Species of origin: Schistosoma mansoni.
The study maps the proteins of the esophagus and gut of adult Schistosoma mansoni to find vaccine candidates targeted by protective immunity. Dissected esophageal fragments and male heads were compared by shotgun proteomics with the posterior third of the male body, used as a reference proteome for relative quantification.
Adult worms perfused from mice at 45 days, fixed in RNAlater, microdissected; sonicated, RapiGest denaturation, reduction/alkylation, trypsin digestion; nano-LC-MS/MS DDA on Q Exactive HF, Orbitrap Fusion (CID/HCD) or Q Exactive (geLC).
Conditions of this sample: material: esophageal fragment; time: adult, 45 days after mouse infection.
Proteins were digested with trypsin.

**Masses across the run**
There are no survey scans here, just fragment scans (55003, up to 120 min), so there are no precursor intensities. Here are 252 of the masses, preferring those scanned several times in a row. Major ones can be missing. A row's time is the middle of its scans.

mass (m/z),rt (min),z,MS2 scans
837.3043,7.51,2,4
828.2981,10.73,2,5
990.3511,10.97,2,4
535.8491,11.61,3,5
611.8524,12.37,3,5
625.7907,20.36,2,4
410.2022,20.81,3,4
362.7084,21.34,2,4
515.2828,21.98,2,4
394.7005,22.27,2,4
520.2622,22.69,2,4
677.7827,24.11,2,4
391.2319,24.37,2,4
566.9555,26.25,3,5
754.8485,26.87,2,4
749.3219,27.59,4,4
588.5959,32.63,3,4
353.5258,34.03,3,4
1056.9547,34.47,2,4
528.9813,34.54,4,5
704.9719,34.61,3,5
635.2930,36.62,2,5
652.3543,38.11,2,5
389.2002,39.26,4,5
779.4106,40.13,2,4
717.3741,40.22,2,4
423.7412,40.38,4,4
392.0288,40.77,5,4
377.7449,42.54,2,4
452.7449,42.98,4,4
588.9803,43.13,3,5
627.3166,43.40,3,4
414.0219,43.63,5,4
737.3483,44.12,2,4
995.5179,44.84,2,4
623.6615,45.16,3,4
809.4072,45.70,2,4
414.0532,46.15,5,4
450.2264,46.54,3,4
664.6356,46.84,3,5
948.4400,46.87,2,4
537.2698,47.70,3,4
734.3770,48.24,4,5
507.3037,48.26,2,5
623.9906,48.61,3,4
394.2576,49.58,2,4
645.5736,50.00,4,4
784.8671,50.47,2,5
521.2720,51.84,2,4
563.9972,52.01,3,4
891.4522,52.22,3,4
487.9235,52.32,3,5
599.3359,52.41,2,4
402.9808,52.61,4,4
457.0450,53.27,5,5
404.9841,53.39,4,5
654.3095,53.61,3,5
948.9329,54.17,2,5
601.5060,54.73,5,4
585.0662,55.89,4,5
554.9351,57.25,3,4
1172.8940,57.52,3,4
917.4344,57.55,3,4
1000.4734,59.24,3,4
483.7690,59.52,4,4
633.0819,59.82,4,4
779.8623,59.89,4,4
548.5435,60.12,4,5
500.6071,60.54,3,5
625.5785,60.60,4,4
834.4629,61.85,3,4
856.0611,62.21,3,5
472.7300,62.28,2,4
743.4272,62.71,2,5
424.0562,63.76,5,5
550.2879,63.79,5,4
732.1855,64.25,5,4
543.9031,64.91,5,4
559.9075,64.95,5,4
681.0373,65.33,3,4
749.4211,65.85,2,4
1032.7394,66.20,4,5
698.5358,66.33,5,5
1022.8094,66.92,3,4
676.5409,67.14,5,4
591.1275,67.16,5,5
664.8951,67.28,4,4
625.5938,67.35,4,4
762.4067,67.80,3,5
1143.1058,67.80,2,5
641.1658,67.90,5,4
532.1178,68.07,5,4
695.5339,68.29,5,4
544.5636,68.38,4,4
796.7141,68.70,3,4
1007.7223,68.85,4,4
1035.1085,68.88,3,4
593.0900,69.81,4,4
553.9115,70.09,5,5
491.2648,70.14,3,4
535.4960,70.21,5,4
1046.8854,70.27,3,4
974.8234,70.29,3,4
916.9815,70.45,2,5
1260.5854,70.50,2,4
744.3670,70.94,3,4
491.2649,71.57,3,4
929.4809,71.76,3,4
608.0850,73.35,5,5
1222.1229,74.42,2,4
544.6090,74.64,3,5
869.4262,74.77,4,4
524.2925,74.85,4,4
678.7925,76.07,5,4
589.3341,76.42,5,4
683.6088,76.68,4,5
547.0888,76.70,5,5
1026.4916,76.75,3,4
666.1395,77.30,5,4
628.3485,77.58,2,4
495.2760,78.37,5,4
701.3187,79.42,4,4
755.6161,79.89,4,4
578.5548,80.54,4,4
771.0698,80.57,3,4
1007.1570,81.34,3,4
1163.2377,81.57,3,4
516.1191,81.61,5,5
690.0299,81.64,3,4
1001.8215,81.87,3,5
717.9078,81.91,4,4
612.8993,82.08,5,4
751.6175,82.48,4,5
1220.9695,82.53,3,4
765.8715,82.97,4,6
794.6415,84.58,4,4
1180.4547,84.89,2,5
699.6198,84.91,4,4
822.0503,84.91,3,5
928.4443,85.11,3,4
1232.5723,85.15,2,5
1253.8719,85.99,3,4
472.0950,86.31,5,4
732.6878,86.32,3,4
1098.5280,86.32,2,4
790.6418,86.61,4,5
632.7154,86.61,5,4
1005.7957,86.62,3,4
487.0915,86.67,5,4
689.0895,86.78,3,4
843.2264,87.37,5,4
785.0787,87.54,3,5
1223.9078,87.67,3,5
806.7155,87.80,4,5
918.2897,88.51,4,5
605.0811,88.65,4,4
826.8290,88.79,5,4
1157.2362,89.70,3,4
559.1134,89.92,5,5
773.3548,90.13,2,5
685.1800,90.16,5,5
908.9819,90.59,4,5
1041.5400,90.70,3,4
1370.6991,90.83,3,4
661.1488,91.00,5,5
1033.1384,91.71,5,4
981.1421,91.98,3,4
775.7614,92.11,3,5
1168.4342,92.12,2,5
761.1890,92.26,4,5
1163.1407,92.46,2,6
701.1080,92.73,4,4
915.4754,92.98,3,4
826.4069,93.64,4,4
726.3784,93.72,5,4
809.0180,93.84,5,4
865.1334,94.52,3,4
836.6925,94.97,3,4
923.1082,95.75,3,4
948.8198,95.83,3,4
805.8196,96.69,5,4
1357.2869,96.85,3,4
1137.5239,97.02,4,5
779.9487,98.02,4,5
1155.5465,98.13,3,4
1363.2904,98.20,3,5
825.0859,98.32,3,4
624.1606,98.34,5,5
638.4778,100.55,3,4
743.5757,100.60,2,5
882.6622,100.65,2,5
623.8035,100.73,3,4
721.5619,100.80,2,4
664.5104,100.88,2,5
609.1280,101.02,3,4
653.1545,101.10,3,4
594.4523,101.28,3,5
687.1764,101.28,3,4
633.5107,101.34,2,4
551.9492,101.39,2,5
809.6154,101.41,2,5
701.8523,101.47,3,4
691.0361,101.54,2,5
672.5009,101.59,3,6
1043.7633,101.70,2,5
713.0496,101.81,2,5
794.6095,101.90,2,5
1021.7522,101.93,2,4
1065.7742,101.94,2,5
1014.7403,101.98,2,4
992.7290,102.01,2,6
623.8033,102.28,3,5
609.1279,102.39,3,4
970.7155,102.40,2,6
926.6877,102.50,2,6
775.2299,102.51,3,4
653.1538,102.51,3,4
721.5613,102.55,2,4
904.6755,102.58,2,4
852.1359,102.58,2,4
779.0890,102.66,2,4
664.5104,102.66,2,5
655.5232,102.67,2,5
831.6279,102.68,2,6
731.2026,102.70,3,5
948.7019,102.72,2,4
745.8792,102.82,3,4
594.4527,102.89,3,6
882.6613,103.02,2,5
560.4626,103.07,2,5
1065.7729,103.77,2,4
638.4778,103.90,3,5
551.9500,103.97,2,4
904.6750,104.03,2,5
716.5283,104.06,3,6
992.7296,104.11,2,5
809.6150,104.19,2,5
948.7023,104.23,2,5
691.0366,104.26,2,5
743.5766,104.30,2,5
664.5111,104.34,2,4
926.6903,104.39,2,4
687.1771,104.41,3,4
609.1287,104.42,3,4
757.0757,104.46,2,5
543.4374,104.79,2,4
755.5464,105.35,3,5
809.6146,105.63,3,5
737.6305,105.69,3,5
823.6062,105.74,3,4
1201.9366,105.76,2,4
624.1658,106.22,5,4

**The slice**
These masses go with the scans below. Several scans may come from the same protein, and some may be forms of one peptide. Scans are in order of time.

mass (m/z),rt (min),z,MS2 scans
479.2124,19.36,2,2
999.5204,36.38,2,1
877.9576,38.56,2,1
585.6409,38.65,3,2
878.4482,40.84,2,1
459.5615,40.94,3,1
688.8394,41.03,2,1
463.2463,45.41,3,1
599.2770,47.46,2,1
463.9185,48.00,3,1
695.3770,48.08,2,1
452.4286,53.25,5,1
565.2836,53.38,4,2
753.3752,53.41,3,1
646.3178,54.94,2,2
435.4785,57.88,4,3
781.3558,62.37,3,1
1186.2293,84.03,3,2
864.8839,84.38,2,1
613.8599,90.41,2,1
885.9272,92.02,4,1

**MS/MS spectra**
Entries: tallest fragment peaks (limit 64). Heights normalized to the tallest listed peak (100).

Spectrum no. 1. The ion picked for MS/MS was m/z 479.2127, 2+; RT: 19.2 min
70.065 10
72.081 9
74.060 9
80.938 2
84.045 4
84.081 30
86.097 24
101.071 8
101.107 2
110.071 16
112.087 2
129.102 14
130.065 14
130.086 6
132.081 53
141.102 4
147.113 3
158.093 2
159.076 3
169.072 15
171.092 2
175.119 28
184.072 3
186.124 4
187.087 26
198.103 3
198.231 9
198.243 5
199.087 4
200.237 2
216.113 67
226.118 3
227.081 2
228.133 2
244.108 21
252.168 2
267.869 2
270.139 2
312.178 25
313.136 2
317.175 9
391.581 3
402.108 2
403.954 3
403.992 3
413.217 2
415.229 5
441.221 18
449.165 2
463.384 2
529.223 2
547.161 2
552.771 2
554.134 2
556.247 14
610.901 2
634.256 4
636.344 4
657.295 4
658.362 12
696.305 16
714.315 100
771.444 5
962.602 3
Peptide candidates:
#1 GWGTDEHR [99%]
Identified fragments: imm T = 74.060 | imm E-H2O = 84.045 | imm H = 110.071 | imm R-NH3 = 112.087 | y1-NH3 = 158.093 | int. GT = 159.076 | y1 = 175.119 | a2 = 216.113 | b2 = 244.108 | y2 = 312.178 | y3 = 441.221 | y4 = 556.247 | y5 = 657.295 | y6-H2O = 696.305 | y6 = 714.315

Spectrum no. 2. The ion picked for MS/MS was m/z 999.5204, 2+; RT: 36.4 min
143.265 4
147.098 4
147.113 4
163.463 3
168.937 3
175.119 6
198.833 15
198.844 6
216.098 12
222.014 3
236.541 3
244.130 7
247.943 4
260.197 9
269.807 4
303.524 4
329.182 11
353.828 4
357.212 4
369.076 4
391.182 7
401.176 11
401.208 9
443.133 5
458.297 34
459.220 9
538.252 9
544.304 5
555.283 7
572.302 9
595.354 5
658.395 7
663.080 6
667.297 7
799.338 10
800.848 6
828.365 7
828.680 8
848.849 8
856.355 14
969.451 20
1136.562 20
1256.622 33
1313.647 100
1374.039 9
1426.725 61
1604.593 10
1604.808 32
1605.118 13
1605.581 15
Peptide candidates:
#1 DKSQIIGPNGETYHPTLK [99%]
Identified fragments: y1 = 147.113 | int. SQ = 216.098 | b2 = 244.130 | y2 = 260.197 | int. SQI = 329.182 | y4 = 458.297 | b4 = 459.220 | b5-NH3 = 555.283 | b5 = 572.302 | y5 = 595.354 | y11 = 1256.622 | y12 = 1313.647 | y13 = 1426.725

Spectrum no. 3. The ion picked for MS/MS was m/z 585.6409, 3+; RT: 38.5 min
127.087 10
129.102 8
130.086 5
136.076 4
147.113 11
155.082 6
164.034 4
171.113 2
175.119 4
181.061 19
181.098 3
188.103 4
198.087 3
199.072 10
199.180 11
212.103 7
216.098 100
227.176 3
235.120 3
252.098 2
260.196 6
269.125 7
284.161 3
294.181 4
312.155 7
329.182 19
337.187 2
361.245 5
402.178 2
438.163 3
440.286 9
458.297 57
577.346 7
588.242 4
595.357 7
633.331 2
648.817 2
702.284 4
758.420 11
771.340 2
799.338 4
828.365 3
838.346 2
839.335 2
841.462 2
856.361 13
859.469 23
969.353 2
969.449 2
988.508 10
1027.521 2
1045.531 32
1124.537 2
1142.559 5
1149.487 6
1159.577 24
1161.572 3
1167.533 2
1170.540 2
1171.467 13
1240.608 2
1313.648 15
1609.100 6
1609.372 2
Compared with scan 2, the neutral mass is about 243.13 Da lighter. Shared peaks include scan 2's y1, y2, y4, y5 and y12. Shifted by that mass: scan 2's b4 to 216.098 (b2 here), b5 to 329.182 (b3 here).
Peptide candidates:
#1 SQIIGPNGETYHPTLK [99%]
Identified fragments: int. GP-CO = 127.087 | y1-H2O = 129.102 | y1-NH3 = 130.086 | imm Y = 136.076 | y1 = 147.113 | int. GP = 155.082 | int. IG = 171.113 | a2 = 188.103 | b2-H2O = 198.087 | b2-NH3 = 199.072 | int. II-CO = 199.180 | int. PN = 212.103 | b2 = 216.098 | int. II = 227.176 | int. HP = 235.120 | y2 = 260.196 | int. GPN = 269.125 | b3-NH3 = 312.155 | b3 = 329.182 | y3 = 361.245 | int. TYH = 402.178 | y4-H2O = 440.286 | y4 = 458.297 | y5-H2O = 577.346 | y5 = 595.357 | y12-NH3 2+ = 648.817 | y6 = 758.420 | y7-H2O = 841.462 | y7 = 859.469 | y8 = 988.508 | y9-H2O = 1027.521 | y9 = 1045.531 | y10 = 1159.577 | y12 = 1313.648

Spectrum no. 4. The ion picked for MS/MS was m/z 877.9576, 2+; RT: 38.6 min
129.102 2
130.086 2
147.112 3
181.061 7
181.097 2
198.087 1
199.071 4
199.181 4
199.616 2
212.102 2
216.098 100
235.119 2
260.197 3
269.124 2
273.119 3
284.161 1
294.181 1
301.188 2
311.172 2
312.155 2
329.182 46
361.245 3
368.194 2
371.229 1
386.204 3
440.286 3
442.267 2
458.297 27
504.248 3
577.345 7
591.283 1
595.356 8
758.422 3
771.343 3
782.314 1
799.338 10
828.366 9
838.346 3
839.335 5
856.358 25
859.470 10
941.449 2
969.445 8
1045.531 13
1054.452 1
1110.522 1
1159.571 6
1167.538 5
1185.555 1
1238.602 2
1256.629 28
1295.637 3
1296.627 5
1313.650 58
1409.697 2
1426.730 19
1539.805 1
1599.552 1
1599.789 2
Same neutral mass as scan 3, in a different charge state and at about the same time. The peaks in common include that scan's y3, y4, y5, y6, y7, y9, y10 and y12.
Peptide candidates:
#1 SQIIGPNGETYHPTLK [99%]
Identified fragments: y1-H2O = 129.102 | y1-NH3 = 130.086 | y1 = 147.112 | b2-H2O = 198.087 | b2-NH3 = 199.071 | int. PN = 212.102 | b2 = 216.098 | int. HP = 235.119 | y2 = 260.197 | int. GPN = 269.124 | a3 = 301.188 | b3-H2O = 311.172 | b3-NH3 = 312.155 | b3 = 329.182 | y3 = 361.245 | y4-H2O = 440.286 | b4 = 442.267 | y4 = 458.297 | y5-H2O = 577.345 | y5 = 595.356 | y6 = 758.422 | y7 = 859.470 | y9 = 1045.531 | y10 = 1159.571 | y11 = 1256.629 | y12-H2O = 1295.637 | y12-NH3 = 1296.627 | y12 = 1313.650 | y13-NH3 = 1409.697 | y13 = 1426.730 | y14 = 1539.805

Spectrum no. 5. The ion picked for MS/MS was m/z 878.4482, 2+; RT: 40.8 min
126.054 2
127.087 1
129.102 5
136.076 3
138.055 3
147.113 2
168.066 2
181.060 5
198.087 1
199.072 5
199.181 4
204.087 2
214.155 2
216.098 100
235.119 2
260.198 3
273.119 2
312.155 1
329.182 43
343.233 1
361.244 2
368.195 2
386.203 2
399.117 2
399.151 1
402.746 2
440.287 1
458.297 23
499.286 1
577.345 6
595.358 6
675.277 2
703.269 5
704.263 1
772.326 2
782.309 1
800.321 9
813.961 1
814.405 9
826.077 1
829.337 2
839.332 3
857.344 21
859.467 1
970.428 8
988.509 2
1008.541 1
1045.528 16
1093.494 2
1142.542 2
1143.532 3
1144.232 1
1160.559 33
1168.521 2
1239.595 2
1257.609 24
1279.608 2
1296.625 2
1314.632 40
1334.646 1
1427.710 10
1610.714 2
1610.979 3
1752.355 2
Against scan 3, the neutral mass is about 0.98 Da heavier. Shared peaks include that scan's y1, y2, y3, y4, y5, y7, y8 and y9. Shifted by that mass: scan 3's y10 to 1160.559, y12 to 1314.632.
Peptide candidates:
#1 SQIIGPN[+0.9840]GETYHPTLK [99%]
Identified fragments: y1-H2O = 129.102 | imm Y = 136.076 | y1 = 147.113 | b2-H2O = 198.087 | b2-NH3 = 199.072 | b2 = 216.098 | int. HP = 235.119 | y2 = 260.198 | b3-NH3 = 312.155 | b3 = 329.182 | y3-H2O = 343.233 | y3 = 361.244 | int. PN[+0.9840]GE = 399.151 | y4-H2O = 440.287 | y4 = 458.297 | b5 = 499.286 | y5-H2O = 577.345 | y5 = 595.358 | y7 = 859.467 | y8 = 988.509 | y9 = 1045.528 | y10-H2O = 1142.542 | b11-H2O = 1143.532 | y10 = 1160.559 | y11-H2O = 1239.595 | y11 = 1257.609 | y12-H2O = 1296.625 | y12 = 1314.632 | y13 = 1427.710

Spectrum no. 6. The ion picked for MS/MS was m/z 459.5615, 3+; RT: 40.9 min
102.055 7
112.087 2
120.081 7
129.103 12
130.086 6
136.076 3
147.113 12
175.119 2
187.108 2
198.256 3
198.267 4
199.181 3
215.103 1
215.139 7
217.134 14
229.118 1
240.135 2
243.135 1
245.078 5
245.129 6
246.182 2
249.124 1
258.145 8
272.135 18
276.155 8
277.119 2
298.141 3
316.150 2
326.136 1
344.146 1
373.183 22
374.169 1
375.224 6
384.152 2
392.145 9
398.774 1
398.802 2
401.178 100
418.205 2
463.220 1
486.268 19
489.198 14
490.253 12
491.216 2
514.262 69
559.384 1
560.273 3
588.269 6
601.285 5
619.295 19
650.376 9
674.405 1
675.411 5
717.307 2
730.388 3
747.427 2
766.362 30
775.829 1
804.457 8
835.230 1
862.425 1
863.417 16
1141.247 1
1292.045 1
Peptide candidates:
#1 RDEIPFEDVEK [99%]
Identified fragments: imm E = 102.055 | imm R-NH3 = 112.087 | imm F = 120.081 | y1-H2O = 129.103 | y1-NH3 = 130.086 | y1 = 147.113 | int. DV-CO = 187.108 | int. DV = 215.103 | int. EI-CO = 215.139 | int. PF-CO = 217.134 | int. VE = 229.118 | int. EI = 243.135 | int. DE = 245.078 | int. PF = 245.129 | b4-NH3 2+ = 249.124 | y2-H2O = 258.145 | b2 = 272.135 | y2 = 276.155 | int. FE = 277.119 | int. EDV-H2O = 326.136 | int. EDV = 344.146 | a3 = 373.183 | int. PFE = 374.169 | y3 = 375.224 | b3-NH3 = 384.152 | int. FED = 392.145 | b3 = 401.178 | a4 = 486.268 | int. PFED = 489.198 | y4 = 490.253 | int. FEDV = 491.216 | b4 = 514.262 | int. PFEDV = 588.269 | y5-H2O = 601.285 | y5 = 619.295 | int. PFEDVE = 717.307 | y6 = 766.362 | y7 = 863.417

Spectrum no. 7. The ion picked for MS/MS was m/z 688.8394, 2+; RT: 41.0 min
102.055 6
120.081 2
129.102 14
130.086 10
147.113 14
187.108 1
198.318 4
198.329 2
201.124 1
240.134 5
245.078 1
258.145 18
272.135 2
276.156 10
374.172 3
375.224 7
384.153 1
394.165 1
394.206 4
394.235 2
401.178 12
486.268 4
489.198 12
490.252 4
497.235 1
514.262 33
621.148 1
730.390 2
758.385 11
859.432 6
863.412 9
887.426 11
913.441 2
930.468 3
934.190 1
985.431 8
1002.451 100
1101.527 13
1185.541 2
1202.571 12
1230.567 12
The same neutral mass as scan 6, at another charge and at about the same time. Shared peaks include that scan's b2, b3, b4, y1, y2, y3, y4 and y7.
Peptide candidates:
#1 RDEIPFEDVEK [99%]
Identified fragments: imm E = 102.055 | imm F = 120.081 | y1-H2O = 129.102 | y1-NH3 = 130.086 | y1 = 147.113 | int. DE = 245.078 | y2-H2O = 258.145 | b2 = 272.135 | y2 = 276.156 | int. PFE = 374.172 | y3 = 375.224 | b3-NH3 = 384.153 | b3 = 401.178 | a4 = 486.268 | int. PFED = 489.198 | y4 = 490.252 | b4-NH3 = 497.235 | b4 = 514.262 | a6 = 730.390 | b6 = 758.385 | a7 = 859.432 | y7 = 863.412 | b7 = 887.426 | b8-NH3 = 985.431 | b8 = 1002.451 | b9 = 1101.527 | a10 = 1202.571 | b10 = 1230.567

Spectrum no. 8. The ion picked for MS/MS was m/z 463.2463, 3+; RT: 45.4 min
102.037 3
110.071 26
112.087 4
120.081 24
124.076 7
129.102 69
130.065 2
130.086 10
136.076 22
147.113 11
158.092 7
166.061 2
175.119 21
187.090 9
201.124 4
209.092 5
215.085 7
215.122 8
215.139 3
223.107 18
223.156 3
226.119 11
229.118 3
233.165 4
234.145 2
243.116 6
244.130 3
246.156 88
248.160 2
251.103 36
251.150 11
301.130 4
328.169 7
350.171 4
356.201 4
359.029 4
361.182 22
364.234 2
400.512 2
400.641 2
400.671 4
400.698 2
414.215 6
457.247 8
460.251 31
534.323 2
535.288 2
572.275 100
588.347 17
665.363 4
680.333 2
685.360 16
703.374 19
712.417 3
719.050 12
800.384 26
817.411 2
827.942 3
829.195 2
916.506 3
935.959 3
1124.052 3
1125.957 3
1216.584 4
Peptide candidates:
#1 M[+15.9949]LLT[-18.0106]DIDKVDAR [25%]
#2 M[+15.9949]LLTD[-18.0106]IDKVDAR [20%]
#3 M[+15.9949]LLTDID[-18.0106]KVDAR [15%]
#4 anything else [40%]
The doubt is over which residue is modified.
Identified fragments under the best match: imm R-NH3 = 112.087 | y1-NH3 = 158.092 | y1 = 175.119 | int. DI-CO = 201.124 | int. DI = 229.118 | b2-H2O = 243.116 | int. DK = 244.130 | y2 = 246.156 | b3-H2O = 356.201 | y3 = 361.182 | b4 = 457.247 | y4 = 460.251 | b5 = 572.275 | y5 = 588.347 | b6 = 685.360 | y6 = 703.374 | b7 = 800.384

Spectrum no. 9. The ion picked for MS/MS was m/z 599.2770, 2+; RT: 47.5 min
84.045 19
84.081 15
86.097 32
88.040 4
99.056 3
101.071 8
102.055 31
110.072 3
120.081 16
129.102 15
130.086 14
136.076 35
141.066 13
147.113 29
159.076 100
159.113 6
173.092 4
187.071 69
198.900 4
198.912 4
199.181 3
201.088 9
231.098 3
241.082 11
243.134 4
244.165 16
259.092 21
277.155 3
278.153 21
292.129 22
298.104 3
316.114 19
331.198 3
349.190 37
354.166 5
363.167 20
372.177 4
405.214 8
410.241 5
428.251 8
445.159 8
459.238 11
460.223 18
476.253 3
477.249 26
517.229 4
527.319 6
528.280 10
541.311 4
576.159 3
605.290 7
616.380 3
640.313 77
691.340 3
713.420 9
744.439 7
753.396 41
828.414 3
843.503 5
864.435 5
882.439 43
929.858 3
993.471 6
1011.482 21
Peptide candidates:
#1 DAEELYQAMK [99%]
Identified fragments: imm E-H2O = 84.045 | imm K-NH3 = 84.081 | imm L/I = 86.097 | a1 = 88.040 | imm Q = 101.071 | imm E = 102.055 | y1-H2O = 129.102 | y1-NH3 = 130.086 | imm Y = 136.076 | y1 = 147.113 | a2 = 159.076 | int. AE-CO = 173.092 | b2 = 187.071 | int. AE = 201.088 | int. EE-CO = 231.098 | int. EE-H2O = 241.082 | int. EL = 243.134 | int. EE = 259.092 | int. LY = 277.155 | y2 = 278.153 | int. YQ = 292.129 | b3-H2O = 298.104 | b3 = 316.114 | y3 = 349.190 | int. EEL-H2O = 354.166 | int. YQA = 363.167 | int. EEL = 372.177 | int. LYQ = 405.214 | b4 = 445.159 | y4-H2O = 459.238 | y4-NH3 = 460.223 | int. LYQA = 476.253 | y4 = 477.249 | y5 = 640.313 | y6 = 753.396 | y7-H2O = 864.435 | y7 = 882.439 | y8-H2O = 993.471 | y8 = 1011.482

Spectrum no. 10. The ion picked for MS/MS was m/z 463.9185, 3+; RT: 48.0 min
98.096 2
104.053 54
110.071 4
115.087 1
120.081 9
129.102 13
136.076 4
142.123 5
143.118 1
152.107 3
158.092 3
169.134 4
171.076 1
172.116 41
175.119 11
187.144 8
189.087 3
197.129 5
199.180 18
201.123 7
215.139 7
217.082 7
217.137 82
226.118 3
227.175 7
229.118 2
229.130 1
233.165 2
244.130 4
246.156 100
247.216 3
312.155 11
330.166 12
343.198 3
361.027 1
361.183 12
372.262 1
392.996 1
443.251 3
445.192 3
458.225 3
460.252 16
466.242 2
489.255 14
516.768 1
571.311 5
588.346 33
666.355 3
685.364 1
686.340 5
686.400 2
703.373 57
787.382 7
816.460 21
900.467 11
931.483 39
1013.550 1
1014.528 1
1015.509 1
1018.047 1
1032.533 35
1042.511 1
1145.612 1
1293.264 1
Peptide candidates:
#1 MLLTDIDKVDAR [99%]
Identified fragments: imm M = 104.053 | y1-NH3 = 158.092 | y1 = 175.119 | int. LT-CO = 187.144 | int. TD-CO = 189.087 | int. LT-H2O = 197.129 | int. LL-CO = 199.180 | int. DI-CO = 201.123 | int. LT = 215.139 | int. TD = 217.082 | a2 = 217.137 | int. LL = 227.175 | int. DI = 229.118 | y2-NH3 = 229.130 | int. DK = 244.130 | y2 = 246.156 | int. LTD-H2O = 312.155 | int. LTD = 330.166 | int. DKV = 343.198 | y3 = 361.183 | int. LLTD = 443.251 | int. TDID = 445.192 | int. DKVD = 458.225 | y4 = 460.252 | y8 2+ = 466.242 | y9 2+ = 516.768 | y5 = 588.346 | y6-H2O = 685.364 | y6 = 703.373 | y7 = 816.460 | y8 = 931.483 | y9-H2O = 1014.528 | y9-NH3 = 1015.509 | y9 = 1032.533 | y10 = 1145.612

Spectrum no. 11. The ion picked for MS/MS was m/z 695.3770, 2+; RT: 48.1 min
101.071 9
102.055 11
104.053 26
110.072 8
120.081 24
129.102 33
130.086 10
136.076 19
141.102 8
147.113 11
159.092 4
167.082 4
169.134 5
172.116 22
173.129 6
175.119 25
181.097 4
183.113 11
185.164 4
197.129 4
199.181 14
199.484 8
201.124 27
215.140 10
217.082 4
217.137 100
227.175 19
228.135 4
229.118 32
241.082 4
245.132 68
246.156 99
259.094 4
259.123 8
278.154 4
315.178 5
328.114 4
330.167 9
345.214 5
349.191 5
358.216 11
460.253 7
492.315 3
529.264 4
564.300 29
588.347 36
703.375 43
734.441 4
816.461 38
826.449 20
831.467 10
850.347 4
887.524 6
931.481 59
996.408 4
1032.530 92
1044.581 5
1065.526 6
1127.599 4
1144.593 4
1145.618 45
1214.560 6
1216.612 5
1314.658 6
The same neutral mass as scan 10, in a different charge state and at about the same time. The peaks in common include scan 10's y2, y4, y5, y6, y7, y8, y9 and y10.
Peptide candidates:
#1 MLLTDIDKVDAR [99%]
Identified fragments: imm M = 104.053 | y1 = 175.119 | int. LT-H2O = 197.129 | int. LL-CO = 199.181 | int. DI-CO = 201.124 | int. LT = 215.140 | int. TD = 217.082 | a2 = 217.137 | int. LL = 227.175 | int. DI = 229.118 | b2 = 245.132 | y2 = 246.156 | int. LTD = 330.167 | b3 = 358.216 | y4 = 460.253 | y5 = 588.347 | y6 = 703.375 | y7 = 816.461 | y8 = 931.481 | y9 = 1032.530 | y10-H2O = 1127.599 | b10 = 1144.593 | y10 = 1145.618

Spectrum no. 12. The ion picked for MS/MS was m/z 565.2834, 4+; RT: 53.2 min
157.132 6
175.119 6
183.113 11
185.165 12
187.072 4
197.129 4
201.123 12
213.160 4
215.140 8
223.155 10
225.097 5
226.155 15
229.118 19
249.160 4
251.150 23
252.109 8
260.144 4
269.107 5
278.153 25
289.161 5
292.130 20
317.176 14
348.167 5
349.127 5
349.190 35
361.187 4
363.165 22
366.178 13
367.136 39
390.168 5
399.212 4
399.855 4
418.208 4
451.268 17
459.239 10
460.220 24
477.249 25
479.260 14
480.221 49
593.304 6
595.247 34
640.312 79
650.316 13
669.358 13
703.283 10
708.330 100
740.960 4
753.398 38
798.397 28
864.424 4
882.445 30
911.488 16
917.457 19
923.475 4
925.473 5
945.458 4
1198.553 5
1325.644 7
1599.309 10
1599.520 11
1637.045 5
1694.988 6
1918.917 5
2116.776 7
Compared with scan 9, the neutral mass is about 1060.57 Da heavier. Recurring here: scan 9's y2, y3, y4, y5, y6 and y7.
Peptide candidates:
#1 IDLHNDPKKDAEELYQAMK [95%]
Identified fragments: int. DA = 187.072 | a2 = 201.123 | int. LH-CO = 223.155 | int. PK = 226.155 | b2 = 229.118 | int. LH = 251.150 | int. HN = 252.109 | y2-H2O = 260.144 | y2 = 278.153 | int. YQ = 292.130 | y3 = 349.190 | int. YQA = 363.165 | int. DLH = 366.178 | int. HND = 367.136 | a4 = 451.268 | y4-H2O = 459.239 | y4-NH3 = 460.220 | y4 = 477.249 | b4 = 479.260 | int. DLHN = 480.221 | b5 = 593.304 | y5 = 640.312 | int. PKKDAE = 669.358 | b6 = 708.330 | y6 = 753.398 | y7-H2O = 864.424 | y7 = 882.445 | y11 = 1325.644

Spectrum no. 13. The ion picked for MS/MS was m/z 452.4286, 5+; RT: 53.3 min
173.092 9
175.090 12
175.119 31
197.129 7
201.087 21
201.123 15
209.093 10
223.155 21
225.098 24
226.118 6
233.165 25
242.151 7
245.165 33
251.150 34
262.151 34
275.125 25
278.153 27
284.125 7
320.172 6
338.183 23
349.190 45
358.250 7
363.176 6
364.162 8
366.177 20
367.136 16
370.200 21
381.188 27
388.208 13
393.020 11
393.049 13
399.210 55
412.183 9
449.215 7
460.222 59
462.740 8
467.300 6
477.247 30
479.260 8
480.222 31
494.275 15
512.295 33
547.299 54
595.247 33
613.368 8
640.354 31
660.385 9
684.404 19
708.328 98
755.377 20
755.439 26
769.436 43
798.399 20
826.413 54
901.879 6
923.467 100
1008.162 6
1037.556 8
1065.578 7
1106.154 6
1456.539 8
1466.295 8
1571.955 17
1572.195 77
Same neutral mass as scan 12, in a different charge state and at about the same time. The peaks in common include that scan's b4, b6, y2, y3 and y4.
Peptide candidates:
#1 IDLHNDPKKDAEELYQAMK [90%]
Identified fragments: a2 = 201.123 | y2 = 278.153 | y3 = 349.190 | y4-NH3 = 460.222 | y4 = 477.247 | b4 = 479.260 | b6 = 708.328
Probable second peptide in the scan: KDHIFLQLSHLPADQLHSR (5+, m/z 451.85): y1 = 175.119 | y2 = 262.151 | b3 = 381.188 | y3 = 399.210 | b4 = 494.275 | y4 = 512.295 | y5 = 640.354 | y6 = 755.377 | y7 = 826.413 | y8 = 923.467

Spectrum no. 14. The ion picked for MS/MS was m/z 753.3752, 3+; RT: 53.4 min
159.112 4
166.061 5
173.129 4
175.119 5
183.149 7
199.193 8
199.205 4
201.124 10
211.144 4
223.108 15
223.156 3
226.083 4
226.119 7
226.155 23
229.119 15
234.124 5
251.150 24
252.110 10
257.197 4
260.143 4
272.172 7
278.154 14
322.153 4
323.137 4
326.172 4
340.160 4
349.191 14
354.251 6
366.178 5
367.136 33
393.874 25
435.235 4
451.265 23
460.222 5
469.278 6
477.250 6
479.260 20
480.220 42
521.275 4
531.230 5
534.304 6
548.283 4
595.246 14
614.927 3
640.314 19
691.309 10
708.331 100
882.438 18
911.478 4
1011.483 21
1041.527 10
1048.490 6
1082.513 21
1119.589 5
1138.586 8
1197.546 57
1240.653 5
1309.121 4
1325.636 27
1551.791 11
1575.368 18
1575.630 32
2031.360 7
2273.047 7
Same neutral mass as scan 12, at another charge and at about the same time. The peaks in common include that scan's b4, b6, y2, y3, y4, y5, y7 and y11.
Peptide candidates:
#1 IDLHNDPKKDAEELYQAMK [99%]
Identified fragments: a2 = 201.124 | int. LH-CO = 223.156 | int. PK = 226.155 | b2 = 229.119 | int. LH = 251.150 | int. HN = 252.110 | int. KK = 257.197 | y2-H2O = 260.143 | y2 = 278.154 | y3 = 349.191 | int. PKK = 354.251 | int. DLH = 366.178 | int. HND = 367.136 | a4 = 451.265 | y4-NH3 = 460.222 | int. DPKK = 469.278 | y4 = 477.250 | b4 = 479.260 | int. DLHN = 480.220 | y5 = 640.314 | b6-NH3 = 691.309 | b6 = 708.331 | y7 = 882.438 | y8 = 1011.483 | y9 = 1082.513 | y10 = 1197.546 | y11 = 1325.636

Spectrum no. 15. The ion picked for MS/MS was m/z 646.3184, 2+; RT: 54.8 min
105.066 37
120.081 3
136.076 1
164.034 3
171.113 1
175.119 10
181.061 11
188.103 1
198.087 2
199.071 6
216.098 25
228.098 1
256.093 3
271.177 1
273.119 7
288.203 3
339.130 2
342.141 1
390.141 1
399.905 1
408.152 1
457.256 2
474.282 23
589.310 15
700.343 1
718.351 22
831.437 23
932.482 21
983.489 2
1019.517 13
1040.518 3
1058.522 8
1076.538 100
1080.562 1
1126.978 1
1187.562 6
Peptide candidates:
#1 SQGSTLEDWIR [99%]
Identified fragments: y1 = 175.119 | a2 = 188.103 | b2-H2O = 198.087 | b2-NH3 = 199.071 | b2 = 216.098 | b3-NH3 = 256.093 | y2-NH3 = 271.177 | b3 = 273.119 | y2 = 288.203 | b4-H2O = 342.141 | y3-NH3 = 457.256 | y3 = 474.282 | y4 = 589.310 | y5-H2O = 700.343 | y5 = 718.351 | y6 = 831.437 | y7 = 932.482 | y8 = 1019.517 | y9-H2O = 1058.522 | y9 = 1076.538 | y10-NH3 = 1187.562

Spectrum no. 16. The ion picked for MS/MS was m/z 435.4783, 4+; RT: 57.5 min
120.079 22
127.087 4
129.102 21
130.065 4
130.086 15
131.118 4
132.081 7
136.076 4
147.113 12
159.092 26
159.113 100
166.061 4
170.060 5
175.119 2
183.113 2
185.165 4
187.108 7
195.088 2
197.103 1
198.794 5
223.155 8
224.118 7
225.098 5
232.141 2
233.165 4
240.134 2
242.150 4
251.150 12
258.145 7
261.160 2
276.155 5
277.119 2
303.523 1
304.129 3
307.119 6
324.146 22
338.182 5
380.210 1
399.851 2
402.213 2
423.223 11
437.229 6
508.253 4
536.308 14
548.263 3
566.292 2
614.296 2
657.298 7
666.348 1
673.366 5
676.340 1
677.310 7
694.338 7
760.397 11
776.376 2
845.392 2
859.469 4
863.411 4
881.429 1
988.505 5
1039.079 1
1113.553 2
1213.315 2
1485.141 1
Peptide candidates:
#1 SVWHLQEVSHLFEK [99%]
Identified fragments: imm F = 120.079 | y1-H2O = 129.102 | y1-NH3 = 130.086 | y1 = 147.113 | imm W = 159.092 | a2 = 159.113 | b2 = 187.108 | int. SH-CO = 197.103 | int. HL-CO = 223.155 | int. SH = 225.098 | int. LF-CO = 233.165 | int. LQ = 242.150 | int. HL = 251.150 | y2-H2O = 258.145 | int. LF = 261.160 | y2 = 276.155 | int. FE = 277.119 | int. WH = 324.146 | int. SHL = 338.182 | y3 = 423.223 | int. WHL = 437.229 | int. HLQE = 508.253 | y4 = 536.308 | y5 = 673.366 | y6 = 760.397 | y7 = 859.469 | b7-NH3 = 863.411 | y8 = 988.505

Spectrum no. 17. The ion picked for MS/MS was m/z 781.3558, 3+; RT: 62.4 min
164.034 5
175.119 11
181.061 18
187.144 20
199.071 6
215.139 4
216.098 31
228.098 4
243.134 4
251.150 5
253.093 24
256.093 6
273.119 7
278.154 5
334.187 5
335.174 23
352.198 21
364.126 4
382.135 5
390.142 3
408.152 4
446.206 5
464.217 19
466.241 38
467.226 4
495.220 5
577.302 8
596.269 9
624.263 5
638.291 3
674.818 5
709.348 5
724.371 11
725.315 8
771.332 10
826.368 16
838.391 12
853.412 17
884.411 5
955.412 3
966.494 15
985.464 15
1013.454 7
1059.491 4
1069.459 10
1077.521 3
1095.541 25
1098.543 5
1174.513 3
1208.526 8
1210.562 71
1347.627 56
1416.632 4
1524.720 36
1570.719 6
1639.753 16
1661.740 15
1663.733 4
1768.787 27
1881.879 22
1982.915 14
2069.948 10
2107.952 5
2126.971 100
Compared with scan 15, this peptide measures about 1050.42 Da heavier. Recurring here: scan 15's b2, b3 and y1. Shifted by that mass: that scan's y3 to 1524.720 (y12 here), y4 to 1639.753 (y13 here), y5 to 1768.787 (y14 here), y6 to 1881.879 (y15 here), y7 to 1982.915 (y16 here).
Peptide candidates:
#1 SQGSTLEDWIRNETSGDYQR [90%]
Identified fragments: y1 = 175.119 | b2-NH3 = 199.071 | b2 = 216.098 | int. LE = 243.134 | b3-NH3 = 256.093 | b3 = 273.119 | y3 = 466.241 | y5 = 638.291 | y6 = 725.315 | y7 = 826.368 | y8 = 955.412 | y9 = 1069.459 | y10-NH3 = 1208.526 | y12 = 1524.720 | y13 = 1639.753 | y14 = 1768.787 | y15 = 1881.879 | y16 = 1982.915 | y17 = 2069.948 | y18 = 2126.971
Probable second peptide in the scan: TLHDELEFIEGMK (2+, m/z 781.38): b2 = 215.139 | y2 = 278.154 | y3 = 335.174 | b3 = 352.198 | y4 = 464.217 | b4 = 467.226 | y5 = 577.302 | b5 = 596.269 | b6 = 709.348 | y6 = 724.371 | b7 = 838.391 | y7 = 853.412 | y8 = 966.494 | b8 = 985.464 | y9 = 1095.541 | b9 = 1098.543 | y10 = 1210.562 | y11 = 1347.627

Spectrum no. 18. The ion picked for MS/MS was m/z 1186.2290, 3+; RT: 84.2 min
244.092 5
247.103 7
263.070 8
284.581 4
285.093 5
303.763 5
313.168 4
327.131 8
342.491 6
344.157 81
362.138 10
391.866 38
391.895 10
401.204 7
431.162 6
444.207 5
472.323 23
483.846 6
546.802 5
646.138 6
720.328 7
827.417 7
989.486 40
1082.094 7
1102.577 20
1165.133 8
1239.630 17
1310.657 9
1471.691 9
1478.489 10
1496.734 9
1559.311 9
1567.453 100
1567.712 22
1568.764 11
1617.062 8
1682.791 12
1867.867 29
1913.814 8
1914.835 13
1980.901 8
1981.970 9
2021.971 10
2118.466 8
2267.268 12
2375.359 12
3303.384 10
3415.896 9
Peptide candidates:
#1 SVVDM[+15.9949]SQVEQDVEILWDAGEAHLGTDEDAIIR [90%]
Identified fragments: int. DAG = 244.092 | int. VDM[+15.9949] = 362.138 | b4 = 401.204 | int. SQVE = 444.207 | y4 = 472.323 | y9 = 989.486 | y10 = 1102.577 | y11 = 1239.630 | y12 = 1310.657 | y14 = 1496.734 | y16 = 1682.791 | y18 = 1981.970

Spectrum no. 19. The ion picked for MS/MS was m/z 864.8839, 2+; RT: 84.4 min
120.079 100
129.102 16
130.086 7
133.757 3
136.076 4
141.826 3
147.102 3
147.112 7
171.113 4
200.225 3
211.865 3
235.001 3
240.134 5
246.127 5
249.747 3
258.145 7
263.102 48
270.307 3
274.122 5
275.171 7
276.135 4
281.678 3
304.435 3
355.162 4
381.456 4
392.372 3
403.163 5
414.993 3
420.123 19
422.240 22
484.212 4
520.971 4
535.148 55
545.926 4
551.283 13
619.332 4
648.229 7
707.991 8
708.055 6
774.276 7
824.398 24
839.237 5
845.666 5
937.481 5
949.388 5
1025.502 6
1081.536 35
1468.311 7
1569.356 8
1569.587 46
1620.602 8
Peptide candidates:
#1 C[+39.9949]EFDLGSIC[+57.0215]IEFQK [70%]
#2 anything else [30%]
Identified fragments: imm F = 120.079 | y1-H2O = 129.102 | y1-NH3 = 130.086 | y1 = 147.112 | int. LG = 171.113 | int. IC[+57.0215]-CO = 246.127 | y2-NH3 = 258.145 | int. FD = 263.102 | int. IC[+57.0215] = 274.122 | y2 = 275.171 | int. FQ = 276.135 | int. C[+57.0215]IE = 403.163 | b3 = 420.123 | y3 = 422.240 | b4 = 535.148 | y4 = 551.283 | b5 = 648.229 | b7-H2O = 774.276 | y6 = 824.398 | y7 = 937.481 | y9 = 1081.536

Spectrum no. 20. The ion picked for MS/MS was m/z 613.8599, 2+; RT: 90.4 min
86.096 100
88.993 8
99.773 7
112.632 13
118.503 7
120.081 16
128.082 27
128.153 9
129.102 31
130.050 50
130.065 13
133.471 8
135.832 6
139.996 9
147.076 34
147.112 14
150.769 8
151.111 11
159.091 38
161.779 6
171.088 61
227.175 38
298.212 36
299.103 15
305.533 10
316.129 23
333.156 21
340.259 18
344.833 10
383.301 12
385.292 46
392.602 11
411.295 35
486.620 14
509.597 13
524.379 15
Peptide candidates:
#1 LLLALIGAEWQ [99%]
Identified fragments: imm L/I = 86.096 | y1-NH3 = 130.050 | y1 = 147.076 | imm W = 159.091 | b2 = 227.175 | int. LLA = 298.212 | y2-NH3 = 316.129 | y2 = 333.156 | b3 = 340.259 | a4 = 383.301 | b4 = 411.295 | b5 = 524.379

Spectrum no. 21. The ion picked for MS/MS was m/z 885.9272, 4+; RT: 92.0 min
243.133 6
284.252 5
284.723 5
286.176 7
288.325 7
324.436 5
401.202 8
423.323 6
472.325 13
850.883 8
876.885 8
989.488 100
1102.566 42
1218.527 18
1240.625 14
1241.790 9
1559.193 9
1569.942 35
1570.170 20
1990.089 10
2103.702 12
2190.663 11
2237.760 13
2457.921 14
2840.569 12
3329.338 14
Relative to scan 18, this peptide measures about 15.99 Da lighter. Shared peaks include scan 18's b4, y4, y9 and y10.
Peptide candidates:
#1 SVVDMSQVEQDVEILWDAGEAHLGTDEDAIIR [60%]
#2 anything else [40%]
Identified fragments: int. EI = 243.133 | b3 = 286.176 | b4 = 401.202 | y4 = 472.325 | y9 = 989.488 | y10 = 1102.566 | b11 = 1218.527

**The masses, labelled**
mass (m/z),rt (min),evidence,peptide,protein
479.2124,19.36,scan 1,GWGTDEHR,Annexin (A0A3Q0KHN3)
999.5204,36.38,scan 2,DKSQIIGPNGETYHPTLK,Annexin (A0A3Q0KHN3)
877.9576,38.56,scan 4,SQIIGPNGETYHPTLK,Annexin (A0A3Q0KHN3)
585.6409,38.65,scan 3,SQIIGPNGETYHPTLK,Annexin (A0A3Q0KHN3)
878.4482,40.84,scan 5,SQIIGPN[+0.9840]GETYHPTLK,Annexin (A0A3Q0KHN3)
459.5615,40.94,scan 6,RDEIPFEDVEK,Annexin (A0A3Q0KHN3)
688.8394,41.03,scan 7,RDEIPFEDVEK,Annexin (A0A3Q0KHN3)
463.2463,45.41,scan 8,M[+15.9949]LLT[-18.0106]DIDKVDAR (only a guess),"Annexin (A0A3Q0KHN3), if the peptide is right"
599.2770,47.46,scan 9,DAEELYQAMK,Annexin (A0A3Q0KHN3)
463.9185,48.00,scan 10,MLLTDIDKVDAR,Annexin (A0A3Q0KHN3)
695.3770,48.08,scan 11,MLLTDIDKVDAR,Annexin (A0A3Q0KHN3)
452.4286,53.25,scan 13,IDLHNDPKKDAEELYQAMK,Annexin (A0A3Q0KHN3)
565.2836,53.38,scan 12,IDLHNDPKKDAEELYQAMK,Annexin (A0A3Q0KHN3)
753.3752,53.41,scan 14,IDLHNDPKKDAEELYQAMK,Annexin (A0A3Q0KHN3)
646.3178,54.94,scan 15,SQGSTLEDWIR,Annexin (A0A3Q0KHN3)
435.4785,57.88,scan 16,SVWHLQEVSHLFEK,Annexin (A0A3Q0KHN3)
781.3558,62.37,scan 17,SQGSTLEDWIRNETSGDYQR,Annexin (A0A3Q0KHN3)
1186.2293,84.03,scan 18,SVVDM[+15.9949]SQVEQDVEILWDAGEAHLGTDEDAIIR,Annexin (A0A3Q0KHN3)
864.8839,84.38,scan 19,C[+39.9949]EFDLGSIC[+57.0215]IEFQK (uncertain),"Annexin (A0A3Q0KHN3), if the peptide is right"
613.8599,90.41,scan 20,LLLALIGAEWQ,Annexin (A0A3Q0KHN3)
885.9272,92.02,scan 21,SVVDMSQVEQDVEILWDAGEAHLGTDEDAIIR (uncertain),"Annexin (A0A3Q0KHN3), if the peptide is right"

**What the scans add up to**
- Scans 1, 2, 3, 4, 5, 6, 7, 9, 10, 11, 12, 13, 14, 15, 16, 17, 18 and 20: 12 peptides of Annexin (A0A3Q0KHN3). These scans cover residues 4-48, 94-105, 180-190, 198-229, 235-248 and 324-354 of its 354 residues. Scans 8, 19 and 21 may belong here too.